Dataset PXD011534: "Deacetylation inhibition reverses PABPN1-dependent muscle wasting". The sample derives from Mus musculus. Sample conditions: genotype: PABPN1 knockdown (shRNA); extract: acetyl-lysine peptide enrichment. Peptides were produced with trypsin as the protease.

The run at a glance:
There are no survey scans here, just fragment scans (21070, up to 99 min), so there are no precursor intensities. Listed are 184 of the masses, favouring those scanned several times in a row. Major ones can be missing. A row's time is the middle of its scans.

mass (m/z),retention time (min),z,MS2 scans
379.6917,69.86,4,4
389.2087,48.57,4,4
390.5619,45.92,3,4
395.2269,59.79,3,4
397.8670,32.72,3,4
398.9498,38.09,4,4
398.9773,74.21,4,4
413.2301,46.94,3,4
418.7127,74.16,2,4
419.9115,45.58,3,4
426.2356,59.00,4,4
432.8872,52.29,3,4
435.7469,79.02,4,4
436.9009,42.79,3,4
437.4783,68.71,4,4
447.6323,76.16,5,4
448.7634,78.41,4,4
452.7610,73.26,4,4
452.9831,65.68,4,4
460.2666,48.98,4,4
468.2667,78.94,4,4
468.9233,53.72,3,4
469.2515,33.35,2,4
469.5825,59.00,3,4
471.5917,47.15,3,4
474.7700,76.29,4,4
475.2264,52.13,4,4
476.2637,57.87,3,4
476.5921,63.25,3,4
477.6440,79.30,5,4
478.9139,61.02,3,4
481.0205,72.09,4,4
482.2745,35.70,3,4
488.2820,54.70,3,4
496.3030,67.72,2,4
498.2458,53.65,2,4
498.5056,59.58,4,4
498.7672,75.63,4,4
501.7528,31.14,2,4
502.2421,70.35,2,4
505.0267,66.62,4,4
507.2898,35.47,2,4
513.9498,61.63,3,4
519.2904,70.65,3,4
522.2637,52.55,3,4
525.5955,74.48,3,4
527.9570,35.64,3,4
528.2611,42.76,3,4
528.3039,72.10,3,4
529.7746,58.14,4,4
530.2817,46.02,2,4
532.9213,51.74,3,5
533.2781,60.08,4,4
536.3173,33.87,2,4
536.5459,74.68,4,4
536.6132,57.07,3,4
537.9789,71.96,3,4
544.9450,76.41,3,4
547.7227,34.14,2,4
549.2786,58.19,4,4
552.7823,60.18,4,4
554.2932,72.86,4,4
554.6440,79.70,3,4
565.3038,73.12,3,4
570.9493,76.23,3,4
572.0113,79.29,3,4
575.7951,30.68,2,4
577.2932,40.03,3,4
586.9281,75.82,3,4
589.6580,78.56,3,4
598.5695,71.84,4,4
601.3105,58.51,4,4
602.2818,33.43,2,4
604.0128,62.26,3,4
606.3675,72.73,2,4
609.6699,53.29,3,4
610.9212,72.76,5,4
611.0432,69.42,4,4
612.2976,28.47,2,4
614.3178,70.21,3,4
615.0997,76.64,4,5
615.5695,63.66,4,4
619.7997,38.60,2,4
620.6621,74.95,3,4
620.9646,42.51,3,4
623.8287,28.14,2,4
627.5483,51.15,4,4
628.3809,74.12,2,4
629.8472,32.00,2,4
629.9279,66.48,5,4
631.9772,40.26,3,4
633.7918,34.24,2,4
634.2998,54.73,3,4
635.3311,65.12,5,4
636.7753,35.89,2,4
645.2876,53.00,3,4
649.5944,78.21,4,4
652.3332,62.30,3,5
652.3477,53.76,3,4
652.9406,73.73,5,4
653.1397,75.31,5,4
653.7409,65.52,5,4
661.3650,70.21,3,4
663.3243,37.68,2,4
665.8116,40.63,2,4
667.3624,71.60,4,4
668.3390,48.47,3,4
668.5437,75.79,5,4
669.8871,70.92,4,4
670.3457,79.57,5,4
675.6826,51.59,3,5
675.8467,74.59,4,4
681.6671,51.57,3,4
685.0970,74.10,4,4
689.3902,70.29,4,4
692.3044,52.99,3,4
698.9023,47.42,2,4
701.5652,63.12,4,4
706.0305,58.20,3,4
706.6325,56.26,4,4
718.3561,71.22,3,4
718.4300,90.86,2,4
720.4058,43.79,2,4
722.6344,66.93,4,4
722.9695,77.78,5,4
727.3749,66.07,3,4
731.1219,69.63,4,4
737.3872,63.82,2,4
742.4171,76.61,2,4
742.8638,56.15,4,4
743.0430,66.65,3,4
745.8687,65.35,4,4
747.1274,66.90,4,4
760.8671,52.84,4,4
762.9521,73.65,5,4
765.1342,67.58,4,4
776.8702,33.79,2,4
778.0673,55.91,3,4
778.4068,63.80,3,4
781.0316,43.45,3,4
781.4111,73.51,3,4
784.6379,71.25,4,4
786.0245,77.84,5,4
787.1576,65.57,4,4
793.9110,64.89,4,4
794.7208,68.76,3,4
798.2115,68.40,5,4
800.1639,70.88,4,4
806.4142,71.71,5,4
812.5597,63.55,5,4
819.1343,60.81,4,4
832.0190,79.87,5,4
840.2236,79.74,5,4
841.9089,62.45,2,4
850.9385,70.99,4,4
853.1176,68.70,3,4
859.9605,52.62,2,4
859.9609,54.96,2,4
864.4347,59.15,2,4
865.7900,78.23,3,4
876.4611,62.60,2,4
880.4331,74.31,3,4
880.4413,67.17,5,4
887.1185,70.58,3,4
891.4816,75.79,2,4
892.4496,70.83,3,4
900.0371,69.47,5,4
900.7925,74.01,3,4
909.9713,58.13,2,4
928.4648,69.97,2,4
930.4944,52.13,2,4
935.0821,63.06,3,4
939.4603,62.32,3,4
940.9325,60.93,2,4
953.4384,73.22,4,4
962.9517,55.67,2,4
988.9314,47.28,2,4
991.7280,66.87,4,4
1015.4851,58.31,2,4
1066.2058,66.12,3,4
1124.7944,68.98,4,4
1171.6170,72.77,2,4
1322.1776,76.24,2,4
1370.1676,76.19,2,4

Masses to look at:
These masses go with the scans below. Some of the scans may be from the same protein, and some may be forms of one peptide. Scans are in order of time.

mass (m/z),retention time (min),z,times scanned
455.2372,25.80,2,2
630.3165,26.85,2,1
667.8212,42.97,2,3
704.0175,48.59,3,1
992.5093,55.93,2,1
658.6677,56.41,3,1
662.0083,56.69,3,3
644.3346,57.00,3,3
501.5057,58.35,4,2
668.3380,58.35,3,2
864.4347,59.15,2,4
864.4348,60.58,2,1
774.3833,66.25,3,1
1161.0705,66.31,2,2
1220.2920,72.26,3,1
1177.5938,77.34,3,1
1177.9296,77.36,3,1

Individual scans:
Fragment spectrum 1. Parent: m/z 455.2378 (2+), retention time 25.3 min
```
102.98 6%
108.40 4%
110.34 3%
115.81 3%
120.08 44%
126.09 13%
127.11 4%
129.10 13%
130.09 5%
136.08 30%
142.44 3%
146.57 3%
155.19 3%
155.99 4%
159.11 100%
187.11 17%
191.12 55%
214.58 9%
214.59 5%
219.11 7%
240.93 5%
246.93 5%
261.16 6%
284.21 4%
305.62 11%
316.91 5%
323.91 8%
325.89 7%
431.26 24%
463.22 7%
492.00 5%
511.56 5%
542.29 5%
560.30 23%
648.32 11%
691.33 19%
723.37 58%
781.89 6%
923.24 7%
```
Matched peaks:
126.09  Imm-K(ac)-17
129.10  y1-18
130.09  y1-17
136.08  Imm-Y
159.11  a2
187.11  b2
261.16  y2
431.26  y3
463.22  internal YEK[+42.0106]
542.29  y4-18
560.30  y4
723.37  y5
ID: SVYEK[+42.0106]NK
Estimated probability: 0.98
Protein: Nebulin (Neb, A0A571BF58)

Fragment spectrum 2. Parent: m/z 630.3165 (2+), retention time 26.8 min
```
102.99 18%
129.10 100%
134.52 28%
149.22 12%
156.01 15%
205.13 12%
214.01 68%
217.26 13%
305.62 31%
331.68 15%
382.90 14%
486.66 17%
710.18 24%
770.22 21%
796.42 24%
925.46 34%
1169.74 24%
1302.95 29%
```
Matched peaks:
129.10  y1-18
796.42  y6
925.46  y7
ID: YK[+42.0106]ETYEKQK as its M+1 isotope
Estimated probability: 0.80
Protein: Nebulin (Neb, A0A571BF58), if the peptide is right

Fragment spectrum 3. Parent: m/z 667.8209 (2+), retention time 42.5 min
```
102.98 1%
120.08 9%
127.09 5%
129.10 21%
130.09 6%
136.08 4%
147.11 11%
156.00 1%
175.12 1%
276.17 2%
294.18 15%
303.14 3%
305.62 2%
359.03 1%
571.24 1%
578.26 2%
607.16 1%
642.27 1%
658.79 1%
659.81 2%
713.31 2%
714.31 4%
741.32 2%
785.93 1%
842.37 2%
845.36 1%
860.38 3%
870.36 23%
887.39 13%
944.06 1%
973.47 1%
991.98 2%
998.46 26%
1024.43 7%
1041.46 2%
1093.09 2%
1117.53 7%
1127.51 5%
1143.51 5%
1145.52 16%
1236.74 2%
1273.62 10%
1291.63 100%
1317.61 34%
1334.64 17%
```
Matched peaks:
120.08  Imm-F
129.10  y1-18
130.09  y1-17
136.08  Imm-Y
147.11  y1
276.17  y2-18
294.18  y2
303.14  b2-17
578.26  b4
741.32  b5
842.37  a6
870.36  b6
ID: YREEYEK[+42.0106]FK as its M+1 isotope
Estimated probability: 0.90
Protein: Nebulin (Neb, A0A571BF58)

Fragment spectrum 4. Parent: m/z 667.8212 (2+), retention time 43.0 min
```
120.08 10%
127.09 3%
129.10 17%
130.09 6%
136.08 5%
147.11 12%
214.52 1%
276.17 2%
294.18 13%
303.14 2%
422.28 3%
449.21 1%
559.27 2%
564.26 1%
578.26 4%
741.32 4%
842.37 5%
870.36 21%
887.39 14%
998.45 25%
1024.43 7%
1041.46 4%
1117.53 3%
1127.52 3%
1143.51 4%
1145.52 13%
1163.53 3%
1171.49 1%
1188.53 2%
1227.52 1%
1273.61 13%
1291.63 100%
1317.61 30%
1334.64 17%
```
Matched peaks:
120.08  Imm-F
129.10  y1-18
130.09  y1-17
136.08  Imm-Y
147.11  y1
276.17  y2-18
294.18  y2
303.14  b2-17
449.21  b3
578.26  b4
741.32  b5
842.37  a6
870.36  b6
ID: YREEYEK[+42.0106]FK as its M+1 isotope
Estimated probability: 0.95
Protein: Nebulin (Neb, A0A571BF58)

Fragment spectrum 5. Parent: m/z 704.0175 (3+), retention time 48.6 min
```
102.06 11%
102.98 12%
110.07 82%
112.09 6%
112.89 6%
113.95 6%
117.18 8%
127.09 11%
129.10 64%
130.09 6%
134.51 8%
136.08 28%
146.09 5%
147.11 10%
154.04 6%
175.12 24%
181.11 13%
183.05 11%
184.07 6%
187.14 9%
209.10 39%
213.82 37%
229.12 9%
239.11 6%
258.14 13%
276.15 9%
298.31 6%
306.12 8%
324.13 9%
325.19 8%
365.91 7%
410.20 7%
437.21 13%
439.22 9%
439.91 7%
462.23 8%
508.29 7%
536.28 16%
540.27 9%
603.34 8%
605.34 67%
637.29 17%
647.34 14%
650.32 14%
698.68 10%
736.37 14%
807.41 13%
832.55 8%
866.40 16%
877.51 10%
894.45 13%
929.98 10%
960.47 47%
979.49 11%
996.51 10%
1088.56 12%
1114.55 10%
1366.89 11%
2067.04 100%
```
Matched peaks:
102.06  Imm-E
110.07  Imm-H
129.10  y1-18
130.09  y1-17
136.08  Imm-Y
147.11  y1
181.11  a2
209.10  b2
258.14  y2-18
276.15  y2
306.12  b3-18
324.13  b3
437.21  b4
439.22  y3
508.29  a5
536.28  b5
540.27  y4
650.32  b6
866.40  b8
960.47  y7
979.49  b9
ID: HADLVNSELK[+42.0106]YKETYEK as its M+1 isotope
Estimated probability: 0.98
Protein: Nebulin (Neb, A0A571BF58)

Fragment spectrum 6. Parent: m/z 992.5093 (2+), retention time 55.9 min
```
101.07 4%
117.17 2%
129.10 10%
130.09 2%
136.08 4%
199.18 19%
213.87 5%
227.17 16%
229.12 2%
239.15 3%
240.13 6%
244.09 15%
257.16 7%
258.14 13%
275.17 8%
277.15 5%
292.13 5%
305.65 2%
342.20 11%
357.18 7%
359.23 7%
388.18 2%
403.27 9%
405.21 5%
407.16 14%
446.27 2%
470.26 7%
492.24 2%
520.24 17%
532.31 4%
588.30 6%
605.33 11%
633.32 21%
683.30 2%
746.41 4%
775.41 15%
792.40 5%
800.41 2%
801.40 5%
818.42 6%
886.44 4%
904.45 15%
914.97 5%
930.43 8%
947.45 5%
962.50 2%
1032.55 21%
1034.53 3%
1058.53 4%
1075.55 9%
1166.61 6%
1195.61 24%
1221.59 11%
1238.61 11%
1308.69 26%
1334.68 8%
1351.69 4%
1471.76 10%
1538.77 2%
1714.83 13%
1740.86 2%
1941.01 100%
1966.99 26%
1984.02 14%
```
Matched peaks:
101.07  Imm-Q
129.10  y1-18
130.09  y1-17
136.08  Imm-Y
199.18  a2
227.17  b2
257.16  y2-18
258.14  y2-17
275.17  y2
342.20  b3
357.18  internal LDQ
403.27  y3
405.21  internal QYL
407.16  internal DQY
470.26  b4
520.24  internal LDQY
532.31  y4
605.33  a5
633.32  b5
746.41  b6
775.41  y6
886.44  y7-18
904.45  y7
1058.53  y8-17
1075.55  y8
1221.59  y9-17
1238.61  y9
1334.68  y10-17
1351.69  y10
1984.02  precursor
ID: ILDQYLYK[+43.0058]EGWEKQK
Estimated probability: 0.65
Other possibilities: ILDQYLYKEGWEK[+43.0058]QK (0.15)
The site of the modification is ambiguous.
Protein: Nebulin (Neb, A0A571BF58), if the peptide is right

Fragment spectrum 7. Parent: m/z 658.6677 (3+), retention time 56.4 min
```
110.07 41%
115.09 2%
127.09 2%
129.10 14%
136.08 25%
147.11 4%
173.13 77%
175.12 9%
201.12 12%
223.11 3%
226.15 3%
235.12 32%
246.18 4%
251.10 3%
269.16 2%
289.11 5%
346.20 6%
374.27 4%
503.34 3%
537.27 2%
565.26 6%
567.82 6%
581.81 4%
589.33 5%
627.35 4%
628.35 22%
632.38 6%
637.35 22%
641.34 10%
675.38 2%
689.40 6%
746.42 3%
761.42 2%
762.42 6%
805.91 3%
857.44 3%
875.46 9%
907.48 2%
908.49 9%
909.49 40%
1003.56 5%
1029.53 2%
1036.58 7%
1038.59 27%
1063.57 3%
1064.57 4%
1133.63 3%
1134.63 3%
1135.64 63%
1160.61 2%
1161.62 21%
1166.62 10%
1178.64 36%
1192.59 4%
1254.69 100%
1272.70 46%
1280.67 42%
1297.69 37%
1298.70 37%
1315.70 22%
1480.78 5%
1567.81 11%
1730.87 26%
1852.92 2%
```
Matched peaks: no ion series assigned
ID: no reliable match

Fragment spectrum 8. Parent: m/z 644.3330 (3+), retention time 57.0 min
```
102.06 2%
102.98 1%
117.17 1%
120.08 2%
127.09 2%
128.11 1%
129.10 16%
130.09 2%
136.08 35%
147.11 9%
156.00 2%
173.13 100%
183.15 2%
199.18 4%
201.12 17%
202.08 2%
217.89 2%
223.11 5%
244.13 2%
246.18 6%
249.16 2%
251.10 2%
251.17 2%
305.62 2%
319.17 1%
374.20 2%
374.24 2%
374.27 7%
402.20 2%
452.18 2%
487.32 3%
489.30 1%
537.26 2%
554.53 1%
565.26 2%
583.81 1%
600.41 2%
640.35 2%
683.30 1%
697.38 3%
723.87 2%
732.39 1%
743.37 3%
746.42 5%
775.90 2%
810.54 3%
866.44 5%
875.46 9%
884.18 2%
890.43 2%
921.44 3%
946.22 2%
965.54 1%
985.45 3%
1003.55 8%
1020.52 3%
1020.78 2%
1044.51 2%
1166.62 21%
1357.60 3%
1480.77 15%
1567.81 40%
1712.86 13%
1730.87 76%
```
Matched peaks:
102.06  Imm-E
129.10  y1-18
130.09  y1-17
136.08  Imm-Y
147.11  y1
173.13  a2
201.12  b2
202.08  internal SN
223.11  internal YS-28
244.13  internal DK
246.18  y2
251.10  internal YS
374.27  y3
402.20  internal SSNI
452.18  internal YSSN
489.30  y4
583.81  y9(2+)
640.35  y10(2+)
697.38  y11(2+)
746.42  y6
875.46  y7
1003.55  y8
1166.62  y9
1480.77  y12
1567.81  y13
1712.86  y14-18
1730.87  y14
ID: SLYSSNIYKEAWDKVK
Estimated probability: 0.99
Protein: Nebulin (Neb, A0A571BF58)

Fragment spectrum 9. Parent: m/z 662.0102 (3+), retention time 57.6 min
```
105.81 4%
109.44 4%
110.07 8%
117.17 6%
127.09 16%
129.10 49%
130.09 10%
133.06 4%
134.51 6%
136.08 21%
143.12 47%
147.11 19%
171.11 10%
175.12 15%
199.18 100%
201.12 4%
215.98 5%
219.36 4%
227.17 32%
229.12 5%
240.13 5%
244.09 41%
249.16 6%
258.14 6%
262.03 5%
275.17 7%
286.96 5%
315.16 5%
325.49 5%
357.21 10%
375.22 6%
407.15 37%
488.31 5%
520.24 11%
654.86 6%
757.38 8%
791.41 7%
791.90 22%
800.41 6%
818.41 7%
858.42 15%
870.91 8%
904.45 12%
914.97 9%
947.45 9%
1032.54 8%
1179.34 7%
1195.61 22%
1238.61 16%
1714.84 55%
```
Matched peaks: no ion series assigned
ID: unassigned

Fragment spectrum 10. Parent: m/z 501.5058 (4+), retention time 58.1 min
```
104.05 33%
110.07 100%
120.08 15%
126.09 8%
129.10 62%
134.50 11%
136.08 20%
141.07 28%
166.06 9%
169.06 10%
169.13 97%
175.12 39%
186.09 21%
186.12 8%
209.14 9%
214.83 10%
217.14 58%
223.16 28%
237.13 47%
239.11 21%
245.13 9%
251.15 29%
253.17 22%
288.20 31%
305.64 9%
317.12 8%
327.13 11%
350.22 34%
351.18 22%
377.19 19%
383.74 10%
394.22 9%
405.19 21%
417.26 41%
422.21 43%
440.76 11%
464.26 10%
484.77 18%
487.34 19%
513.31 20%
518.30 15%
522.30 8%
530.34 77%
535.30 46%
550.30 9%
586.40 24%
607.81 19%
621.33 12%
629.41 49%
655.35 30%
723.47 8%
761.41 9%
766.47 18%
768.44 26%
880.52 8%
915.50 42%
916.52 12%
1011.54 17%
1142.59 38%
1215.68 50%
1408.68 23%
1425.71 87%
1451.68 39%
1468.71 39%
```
Matched peaks:
104.05  Imm-M
110.07  Imm-H
169.06  b2-17
175.12  y1
186.09  b2
327.13  internal PND
350.22  internal VHI
351.18  internal NVH
383.74  y6(2+)
394.22  a4
405.19  b4-17
417.26  y3
422.21  b4
440.76  y7(2+)
464.26  internal NVHI
513.31  y4-17
530.34  y4
535.30  b5
629.41  y5
766.47  y6
880.52  y7
1011.54  y8
1142.59  y9
1451.68  y12-17
1468.71  y12
ID: ANVHIPNDMMNHVLAK[+43.0058]R
Estimated probability: 0.90
Protein: Nebulin (Neb, A0A571BF58)

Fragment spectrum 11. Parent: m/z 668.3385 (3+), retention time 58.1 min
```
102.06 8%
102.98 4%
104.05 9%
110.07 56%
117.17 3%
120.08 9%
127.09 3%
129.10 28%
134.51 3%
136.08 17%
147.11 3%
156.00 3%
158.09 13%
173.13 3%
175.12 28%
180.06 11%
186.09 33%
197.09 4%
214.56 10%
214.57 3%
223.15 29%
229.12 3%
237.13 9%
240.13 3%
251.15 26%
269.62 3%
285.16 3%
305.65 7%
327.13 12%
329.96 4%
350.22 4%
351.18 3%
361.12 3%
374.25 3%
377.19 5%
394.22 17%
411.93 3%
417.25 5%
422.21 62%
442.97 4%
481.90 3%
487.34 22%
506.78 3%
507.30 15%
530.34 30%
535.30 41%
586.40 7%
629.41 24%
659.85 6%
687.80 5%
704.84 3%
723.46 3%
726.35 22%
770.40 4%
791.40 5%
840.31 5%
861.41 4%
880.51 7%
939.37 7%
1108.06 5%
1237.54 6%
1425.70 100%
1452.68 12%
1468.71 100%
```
Same neutral mass as scan 10, at another charge and at about the same time. The peaks in common include that scan's b4, b5, y1, y3, y4, y5, y7 and y12.
Matched peaks:
104.05  Imm-M
110.07  Imm-H
158.09  a2
175.12  y1
186.09  b2
223.15  internal HI-28
237.13  internal VH
251.15  internal HI
285.16  b3
327.13  internal PND
350.22  internal VHI
351.18  internal NVH
361.12  internal NDM
394.22  a4
417.25  y3
422.21  b4
507.30  a5
530.34  y4
535.30  b5
629.41  y5
687.80  b12(2+)
726.35  y12-17(2+)
791.40  y13(2+)
861.41  b8
880.51  y7
1237.54  b11
1468.71  y12
ID: ANVHIPNDMMNHVLAK[+43.0058]R
Estimated probability: 0.85
Protein: Nebulin (Neb, A0A571BF58)

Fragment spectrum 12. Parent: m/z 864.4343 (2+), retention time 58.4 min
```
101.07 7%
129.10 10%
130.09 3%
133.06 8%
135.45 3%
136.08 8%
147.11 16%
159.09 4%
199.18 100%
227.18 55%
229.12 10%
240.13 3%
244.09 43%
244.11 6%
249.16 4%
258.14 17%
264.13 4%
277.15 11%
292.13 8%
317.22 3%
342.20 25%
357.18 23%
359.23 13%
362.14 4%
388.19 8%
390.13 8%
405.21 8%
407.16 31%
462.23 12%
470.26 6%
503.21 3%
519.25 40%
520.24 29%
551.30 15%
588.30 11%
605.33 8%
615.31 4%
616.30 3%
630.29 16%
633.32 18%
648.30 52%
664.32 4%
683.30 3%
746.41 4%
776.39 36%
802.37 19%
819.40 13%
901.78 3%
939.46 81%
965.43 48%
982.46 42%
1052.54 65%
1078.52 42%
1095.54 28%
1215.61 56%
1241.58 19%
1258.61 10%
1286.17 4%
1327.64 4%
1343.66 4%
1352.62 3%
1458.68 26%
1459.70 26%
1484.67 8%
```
Matched peaks:
101.07  Imm-Q
129.10  y1-18
130.09  y1-17
136.08  Imm-Y
147.11  y1
159.09  Imm-W
199.18  a2
227.18  b2
229.12  internal LD
244.09  internal DQ
244.11  internal GW
249.16  internal YL-28
258.14  y2-18
264.13  internal QY-28
277.15  internal YL
292.13  internal QY
342.20  b3
357.18  internal LDQ
405.21  internal QYL
407.16  internal DQY
462.23  y3
470.26  b4
519.25  y4
520.24  internal LDQY
605.33  a5
615.31  b5-18
616.30  b5-17
630.29  y5-18
633.32  b5
648.30  y5
746.41  b6
802.37  y6-17
819.40  y6
965.43  y7-17
982.46  y7
1078.52  y8-17
1095.54  y8
1241.58  y9-17
1258.61  y9
1484.67  y11-17
ID: ILDQYLYK[+43.0058]EGWEK
Estimated probability: 0.90
Protein: Nebulin (Neb, A0A571BF58)

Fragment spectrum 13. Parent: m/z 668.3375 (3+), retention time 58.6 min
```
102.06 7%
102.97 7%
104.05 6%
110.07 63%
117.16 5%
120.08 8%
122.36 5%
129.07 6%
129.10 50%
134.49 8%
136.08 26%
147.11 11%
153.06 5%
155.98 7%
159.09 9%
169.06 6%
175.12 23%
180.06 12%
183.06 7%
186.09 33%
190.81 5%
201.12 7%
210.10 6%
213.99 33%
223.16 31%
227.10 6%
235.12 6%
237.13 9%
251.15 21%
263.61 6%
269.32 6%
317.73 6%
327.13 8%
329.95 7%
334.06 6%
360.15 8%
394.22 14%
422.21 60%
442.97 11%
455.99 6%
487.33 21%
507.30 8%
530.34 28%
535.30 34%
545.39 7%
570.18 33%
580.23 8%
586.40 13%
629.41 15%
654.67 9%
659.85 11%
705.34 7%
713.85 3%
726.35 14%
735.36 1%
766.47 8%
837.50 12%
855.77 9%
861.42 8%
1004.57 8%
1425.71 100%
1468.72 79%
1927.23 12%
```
Same precursor as scan 11 and at about the same time. Recurring here: scan 11's b2, b4, b5, b8, y1, y4, y5 and y12.
Matched peaks:
104.05  Imm-M
110.07  Imm-H
169.06  b2-17
175.12  y1
186.09  b2
327.13  internal PND
394.22  a4
422.21  b4
507.30  a5
530.34  y4
535.30  b5
629.41  y5
726.35  y12-17(2+)
766.47  y6
861.42  b8
1468.72  y12
ID: ANVHIPNDMMNHVLAK[+43.0058]R
Estimated probability: 0.65
Protein: Nebulin (Neb, A0A571BF58), if the peptide is right

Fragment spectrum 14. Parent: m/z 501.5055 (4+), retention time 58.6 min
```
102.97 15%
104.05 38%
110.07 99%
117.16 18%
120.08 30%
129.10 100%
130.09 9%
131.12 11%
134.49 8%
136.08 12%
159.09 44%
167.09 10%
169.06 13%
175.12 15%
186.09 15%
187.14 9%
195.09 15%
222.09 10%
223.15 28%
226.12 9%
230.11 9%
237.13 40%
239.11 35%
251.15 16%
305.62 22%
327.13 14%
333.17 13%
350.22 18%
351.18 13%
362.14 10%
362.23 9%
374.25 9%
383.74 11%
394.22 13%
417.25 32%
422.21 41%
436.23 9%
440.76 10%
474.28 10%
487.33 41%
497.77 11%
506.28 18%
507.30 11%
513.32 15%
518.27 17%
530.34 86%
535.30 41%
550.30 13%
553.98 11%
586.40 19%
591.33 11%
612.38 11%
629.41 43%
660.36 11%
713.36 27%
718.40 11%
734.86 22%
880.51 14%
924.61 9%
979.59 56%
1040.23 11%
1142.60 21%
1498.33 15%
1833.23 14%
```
The same neutral mass as scan 11, in a different charge state and at about the same time. Recurring here: scan 11's b2, b4, b5, y1, y3, y4, y5 and y7.
Matched peaks:
104.05  Imm-M
110.07  Imm-H
169.06  b2-17
175.12  y1
186.09  b2
223.15  internal HI-28
237.13  internal VH
251.15  internal HI
327.13  internal PND
350.22  internal VHI
351.18  internal NVH
383.74  y6(2+)
394.22  a4
417.25  y3
422.21  b4
440.76  y7(2+)
497.77  y8-17(2+)
506.28  y8(2+)
507.30  a5
513.32  y4-17
518.27  b5-17
530.34  y4
535.30  b5
612.38  y5-17
629.41  y5
734.86  y12(2+)
880.51  y7
1142.60  y9
ID: ANVHIPNDMMNHVLAK[+43.0058]R
Estimated probability: 0.85
Protein: Nebulin (Neb, A0A571BF58)

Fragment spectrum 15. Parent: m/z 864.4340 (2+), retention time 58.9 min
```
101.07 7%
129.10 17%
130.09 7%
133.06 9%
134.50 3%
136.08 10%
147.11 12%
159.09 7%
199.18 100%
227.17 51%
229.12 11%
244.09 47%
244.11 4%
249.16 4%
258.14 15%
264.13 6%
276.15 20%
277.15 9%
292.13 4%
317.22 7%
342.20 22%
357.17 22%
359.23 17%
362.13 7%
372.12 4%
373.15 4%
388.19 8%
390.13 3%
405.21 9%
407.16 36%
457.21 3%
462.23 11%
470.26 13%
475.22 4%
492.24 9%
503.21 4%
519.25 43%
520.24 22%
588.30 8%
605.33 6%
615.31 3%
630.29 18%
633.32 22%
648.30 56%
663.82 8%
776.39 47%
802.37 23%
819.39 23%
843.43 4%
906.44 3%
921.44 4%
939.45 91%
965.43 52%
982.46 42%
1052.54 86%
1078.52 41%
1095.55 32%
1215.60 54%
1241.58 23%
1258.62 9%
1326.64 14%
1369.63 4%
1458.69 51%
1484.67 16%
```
Same precursor as scan 12 and at about the same time. The peaks in common include that scan's y1, y3, y4, y5, y6, y7, y8 and y9.
Matched peaks:
101.07  Imm-Q
129.10  y1-18
130.09  y1-17
136.08  Imm-Y
147.11  y1
159.09  Imm-W
199.18  a2
227.17  b2
229.12  internal LD
244.09  internal DQ
244.11  internal GW
249.16  internal YL-28
258.14  y2-18
264.13  internal QY-28
276.15  y2
277.15  internal YL
292.13  internal QY
342.20  b3
357.17  internal LDQ
373.15  internal EGW
405.21  internal QYL
407.16  internal DQY
462.23  y3
470.26  b4
519.25  y4
520.24  internal LDQY
605.33  a5
615.31  b5-18
630.29  y5-18
633.32  b5
648.30  y5
802.37  y6-17
819.39  y6
965.43  y7-17
982.46  y7
1078.52  y8-17
1095.55  y8
1241.58  y9-17
1258.62  y9
1369.63  y10-17
1484.67  y11-17
ID: ILDQYLYK[+43.0058]EGWEK
Estimated probability: 0.90
Protein: Nebulin (Neb, A0A571BF58)

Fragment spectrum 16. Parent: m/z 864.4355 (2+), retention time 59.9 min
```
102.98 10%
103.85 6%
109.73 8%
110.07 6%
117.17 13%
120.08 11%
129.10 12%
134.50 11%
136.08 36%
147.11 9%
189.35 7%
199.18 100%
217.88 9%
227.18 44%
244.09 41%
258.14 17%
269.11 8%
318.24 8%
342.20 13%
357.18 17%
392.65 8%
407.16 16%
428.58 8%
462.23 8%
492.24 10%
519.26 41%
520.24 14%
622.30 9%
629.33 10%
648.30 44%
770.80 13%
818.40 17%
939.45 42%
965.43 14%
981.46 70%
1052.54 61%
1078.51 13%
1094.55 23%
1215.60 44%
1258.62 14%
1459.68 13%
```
Matched peaks:
129.10  y1-18
136.08  Imm-Y
147.11  y1
199.18  a2
227.18  b2
244.09  internal DQ
258.14  y2-18
342.20  b3
357.18  internal LDQ
407.16  internal DQY
462.23  y3
519.26  y4
520.24  internal LDQY
648.30  y5
818.40  y6
981.46  y7
1094.55  y8
ID: ILDQYLYK[+42.0106]EGWEK as its M+1 isotope
Estimated probability: 0.99
Protein: Nebulin (Neb, A0A571BF58)

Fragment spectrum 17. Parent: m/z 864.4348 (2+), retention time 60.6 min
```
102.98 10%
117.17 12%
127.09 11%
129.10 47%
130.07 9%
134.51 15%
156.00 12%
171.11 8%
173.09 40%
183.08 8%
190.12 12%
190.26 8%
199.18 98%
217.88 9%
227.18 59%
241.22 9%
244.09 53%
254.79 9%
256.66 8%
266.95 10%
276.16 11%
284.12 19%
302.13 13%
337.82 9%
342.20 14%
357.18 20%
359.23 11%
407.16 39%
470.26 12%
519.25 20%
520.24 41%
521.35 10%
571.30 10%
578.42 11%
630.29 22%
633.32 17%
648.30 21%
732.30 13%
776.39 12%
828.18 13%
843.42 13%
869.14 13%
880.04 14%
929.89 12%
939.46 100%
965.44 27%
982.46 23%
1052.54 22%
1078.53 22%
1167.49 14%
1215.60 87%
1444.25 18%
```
Matched peaks:
129.10  y1-18
199.18  a2
227.18  b2
276.16  y2
342.20  b3
357.18  internal LDQ
407.16  internal DQY
470.26  b4
519.25  y4
520.24  internal LDQY
630.29  y5-18
633.32  b5
648.30  y5
ID: ILDQYLYK[+42.0106]EGWEK as its M+1 isotope
Estimated probability: 0.98
Protein: Nebulin (Neb, A0A571BF58)

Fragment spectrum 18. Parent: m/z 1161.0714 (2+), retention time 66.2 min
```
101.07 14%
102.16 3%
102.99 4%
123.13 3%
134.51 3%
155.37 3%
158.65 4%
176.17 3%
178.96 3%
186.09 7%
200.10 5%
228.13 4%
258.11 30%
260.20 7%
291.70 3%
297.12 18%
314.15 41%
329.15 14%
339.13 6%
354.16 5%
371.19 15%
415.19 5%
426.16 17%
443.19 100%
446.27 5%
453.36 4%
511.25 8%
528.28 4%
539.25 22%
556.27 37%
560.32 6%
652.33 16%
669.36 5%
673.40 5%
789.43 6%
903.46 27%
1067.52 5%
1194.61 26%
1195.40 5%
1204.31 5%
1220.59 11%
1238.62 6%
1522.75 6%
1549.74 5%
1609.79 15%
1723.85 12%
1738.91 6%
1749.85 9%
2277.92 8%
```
Matched peaks:
101.07  Imm-Q
186.09  b2
200.10  internal AQ
228.13  internal LN
258.11  internal QE
260.20  y2
297.12  b3-17
314.15  b3
329.15  internal AQE
371.19  internal QEI
415.19  a4
426.16  b4-17
443.19  b4
446.27  y3
528.28  a5
539.25  b5-17
556.27  b5
560.32  y4
652.33  b6-17
669.36  b6
673.40  y5
903.46  y7
ID: NAQEILSDNVYK[+42.0106]DDLNWLK as its M+1 isotope
Estimated probability: 0.90
Other possibilities: NAQEILSDN[+0.9840]VYK[+42.0106]DDLNWLK (0.10)
A deamidated peptide is hard to tell from a heavier isotope of the unmodified one.
Protein: Nebulin (Neb, A0A571BF58)

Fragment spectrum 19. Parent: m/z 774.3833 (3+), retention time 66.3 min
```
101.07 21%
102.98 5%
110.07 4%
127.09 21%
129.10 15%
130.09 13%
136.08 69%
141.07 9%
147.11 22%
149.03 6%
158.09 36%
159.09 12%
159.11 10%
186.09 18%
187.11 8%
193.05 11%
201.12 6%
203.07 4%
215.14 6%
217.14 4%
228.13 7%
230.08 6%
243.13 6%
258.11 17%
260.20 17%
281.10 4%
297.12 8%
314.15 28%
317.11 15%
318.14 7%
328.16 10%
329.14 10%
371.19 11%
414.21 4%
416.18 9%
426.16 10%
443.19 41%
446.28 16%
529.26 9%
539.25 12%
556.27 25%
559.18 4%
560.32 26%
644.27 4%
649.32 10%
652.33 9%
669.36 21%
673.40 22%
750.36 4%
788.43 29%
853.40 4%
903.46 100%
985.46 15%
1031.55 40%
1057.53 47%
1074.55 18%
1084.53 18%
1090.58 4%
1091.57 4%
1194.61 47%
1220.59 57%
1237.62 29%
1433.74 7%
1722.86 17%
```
Matched peaks:
101.07  Imm-Q
129.10  y1-18
130.09  y1-17
136.08  Imm-Y
147.11  y1
158.09  a2
159.09  Imm-W
186.09  b2
201.12  internal LS
203.07  internal SD
215.14  internal EI-28
228.13  internal LN
230.08  internal DN
243.13  internal EI
258.11  internal QE
260.20  y2
297.12  b3-17
314.15  b3
317.11  internal SDN
329.14  internal AQE
371.19  internal QEI
414.21  internal LNW
416.18  internal SDNV
426.16  b4-17
443.19  b4
446.28  y3
539.25  b5-17
556.27  b5
560.32  y4
652.33  b6-17
669.36  b6
673.40  y5
788.43  y6
853.40  b8-18
903.46  y7
985.46  b9
1084.53  b10
ID: NAQEILSDNVYK[+42.0106]DDLNWLK as its M+1 isotope
Estimated probability: 0.99
Protein: Nebulin (Neb, A0A571BF58)

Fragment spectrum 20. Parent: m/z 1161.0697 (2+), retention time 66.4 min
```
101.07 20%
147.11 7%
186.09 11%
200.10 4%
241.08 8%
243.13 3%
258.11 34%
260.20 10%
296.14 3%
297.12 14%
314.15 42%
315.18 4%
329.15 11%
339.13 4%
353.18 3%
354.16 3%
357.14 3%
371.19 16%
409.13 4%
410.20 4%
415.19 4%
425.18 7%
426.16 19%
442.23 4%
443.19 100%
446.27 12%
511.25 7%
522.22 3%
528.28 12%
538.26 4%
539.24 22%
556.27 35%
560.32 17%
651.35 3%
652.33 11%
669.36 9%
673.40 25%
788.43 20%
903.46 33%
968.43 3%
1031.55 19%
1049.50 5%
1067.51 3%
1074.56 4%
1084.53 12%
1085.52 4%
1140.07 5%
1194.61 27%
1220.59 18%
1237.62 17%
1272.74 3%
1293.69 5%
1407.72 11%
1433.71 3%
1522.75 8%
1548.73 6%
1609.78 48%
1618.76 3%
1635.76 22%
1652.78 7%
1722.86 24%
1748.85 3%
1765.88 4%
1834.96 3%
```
Matched peaks: no ion series assigned
ID: unassigned

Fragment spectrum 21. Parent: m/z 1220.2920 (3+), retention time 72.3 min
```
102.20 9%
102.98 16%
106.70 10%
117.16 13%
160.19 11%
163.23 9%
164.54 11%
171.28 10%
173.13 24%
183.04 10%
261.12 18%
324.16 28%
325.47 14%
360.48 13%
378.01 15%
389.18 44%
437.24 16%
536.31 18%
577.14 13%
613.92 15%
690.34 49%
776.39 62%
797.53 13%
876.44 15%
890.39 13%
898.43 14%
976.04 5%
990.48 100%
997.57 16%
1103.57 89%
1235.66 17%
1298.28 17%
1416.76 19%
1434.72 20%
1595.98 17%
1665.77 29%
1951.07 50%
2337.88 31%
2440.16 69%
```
Matched peaks:
324.16  internal PPE
437.24  internal PPEI
536.31  internal PPEIV
690.34  y6
776.39  b7
876.44  y8
990.48  y9
1103.57  y10
1665.77  b15
ID: KDALANYPNFTSVEDPPEIVLAK[+42.0106]INSVNQSDVK as its M+1 isotope
Estimated probability: 0.55
Protein: Nebulin (Neb, A0A571BF58), if the peptide is right

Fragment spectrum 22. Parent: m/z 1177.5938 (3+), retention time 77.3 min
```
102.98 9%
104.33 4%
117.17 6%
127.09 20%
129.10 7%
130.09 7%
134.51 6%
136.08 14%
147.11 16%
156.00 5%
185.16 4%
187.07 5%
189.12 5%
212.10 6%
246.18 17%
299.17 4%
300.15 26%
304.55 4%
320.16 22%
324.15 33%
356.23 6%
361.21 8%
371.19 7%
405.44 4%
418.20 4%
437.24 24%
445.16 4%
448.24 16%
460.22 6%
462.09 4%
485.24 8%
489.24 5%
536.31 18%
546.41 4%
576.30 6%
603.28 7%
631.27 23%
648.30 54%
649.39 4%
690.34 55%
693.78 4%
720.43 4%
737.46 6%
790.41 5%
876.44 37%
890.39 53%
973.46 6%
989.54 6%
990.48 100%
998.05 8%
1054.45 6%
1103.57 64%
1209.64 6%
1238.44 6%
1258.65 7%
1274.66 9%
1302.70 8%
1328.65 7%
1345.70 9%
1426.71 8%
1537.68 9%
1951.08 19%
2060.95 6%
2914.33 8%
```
Matched peaks:
129.10  y1-18
130.09  y1-17
136.08  Imm-Y
147.11  y1
187.07  b2
212.10  internal PN
246.18  y2
299.17  internal LAN
300.15  b3
324.15  internal PPE
361.21  y3
371.19  b4
437.24  internal PPEI
445.16  internal NQSD
448.24  y4
460.22  internal PNFT
485.24  b5
536.31  internal PPEIV
576.30  y5
631.27  b6-17
648.30  b6
649.39  internal PPEIVL
690.34  y6
876.44  y8
973.46  y9-17
990.48  y9
1103.57  y10
1537.68  b14
ID: DALANYPNFTSVEDPPEIVLAK[+42.0106]INSVNQSDVK as its M+1 isotope
Estimated probability: 0.90
Protein: Nebulin (Neb, A0A571BF58)

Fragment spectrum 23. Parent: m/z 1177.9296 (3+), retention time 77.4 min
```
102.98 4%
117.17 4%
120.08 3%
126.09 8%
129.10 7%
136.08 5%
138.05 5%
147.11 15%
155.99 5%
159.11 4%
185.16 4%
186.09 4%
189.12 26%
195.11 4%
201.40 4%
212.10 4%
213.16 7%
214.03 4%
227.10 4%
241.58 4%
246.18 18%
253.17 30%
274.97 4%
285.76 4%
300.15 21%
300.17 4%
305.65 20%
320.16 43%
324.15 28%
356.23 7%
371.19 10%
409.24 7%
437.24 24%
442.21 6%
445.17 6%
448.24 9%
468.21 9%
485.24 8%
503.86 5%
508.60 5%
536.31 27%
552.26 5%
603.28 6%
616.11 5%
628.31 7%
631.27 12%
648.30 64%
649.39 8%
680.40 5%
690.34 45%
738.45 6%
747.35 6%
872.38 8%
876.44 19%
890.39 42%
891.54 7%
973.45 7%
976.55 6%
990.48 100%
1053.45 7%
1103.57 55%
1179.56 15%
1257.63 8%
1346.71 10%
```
Matched peaks:
120.08  Imm-F
126.09  Imm-K(ac)-17
129.10  y1-18
136.08  Imm-Y
147.11  y1
185.16  internal IV-28
186.09  internal AN
195.11  internal PP
212.10  internal PN
213.16  internal IV
227.10  internal PE
246.18  y2
300.15  b3
324.15  internal PPE
371.19  b4
437.24  internal PPEI
445.17  internal NQSD
448.24  y4
468.21  b5-17
485.24  b5
536.31  internal PPEIV
631.27  b6-17
648.30  b6
649.39  internal PPEIVL
690.34  y6
876.44  y8
973.45  y9-17
990.48  y9
1103.57  y10
ID: DALANYPNFTSVEDPPEIVLAK[+42.0106]INSVNQSDVK as its M+2 isotope
Estimated probability: 0.85
Protein: Nebulin (Neb, A0A571BF58)

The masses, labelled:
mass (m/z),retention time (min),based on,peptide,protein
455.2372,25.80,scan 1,SVYEK[+42.0106]NK,Neb
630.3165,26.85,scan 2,YK[+42.0106]ETYEKQK as its M+1 isotope (uncertain),"Neb, if the peptide is right"
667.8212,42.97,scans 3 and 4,YREEYEK[+42.0106]FK as its M+1 isotope,Neb
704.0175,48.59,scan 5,HADLVNSELK[+42.0106]YKETYEK as its M+1 isotope,Neb
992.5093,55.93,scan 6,ILDQYLYK[+43.0058]EGWEKQK (uncertain),"Neb, if the peptide is right"
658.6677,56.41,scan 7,unknown,-
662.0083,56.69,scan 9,unknown,-
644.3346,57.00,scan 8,SLYSSNIYKEAWDKVK,Neb
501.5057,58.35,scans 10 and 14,ANVHIPNDMMNHVLAK[+43.0058]R,Neb
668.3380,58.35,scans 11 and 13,ANVHIPNDMMNHVLAK[+43.0058]R,Neb
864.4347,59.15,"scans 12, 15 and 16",ILDQYLYK[+42.0106]EGWEK as its M+1 isotope,Neb
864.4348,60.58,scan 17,ILDQYLYK[+42.0106]EGWEK as its M+1 isotope,Neb
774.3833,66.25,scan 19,NAQEILSDNVYK[+42.0106]DDLNWLK as its M+1 isotope,Neb
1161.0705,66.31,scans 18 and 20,NAQEILSDNVYK[+42.0106]DDLNWLK as its M+1 isotope,Neb
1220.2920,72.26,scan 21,KDALANYPNFTSVEDPPEIVLAK[+42.0106]INSVNQSDVK as its M+1 isotope (uncertain),"Neb, if the peptide is right"
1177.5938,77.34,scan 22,DALANYPNFTSVEDPPEIVLAK[+42.0106]INSVNQSDVK as its M+1 isotope,Neb
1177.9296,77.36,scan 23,DALANYPNFTSVEDPPEIVLAK[+42.0106]INSVNQSDVK as its M+2 isotope,Neb

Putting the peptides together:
- Scans 1, 3, 4, 5, 8, 10, 11, 12, 14, 15, 16, 17, 18, 19, 22 and 23: 8 peptides of Nebulin (Neb, A0A571BF58). These scans cover residues 4932-4944, 5116-5147, 5209-5225, 5266-5282, 5313-5331, 5421-5436, 5464-5472 and 5504-5510 of its 7523 residues. Scans 2, 6, 13 and 21 may belong here too.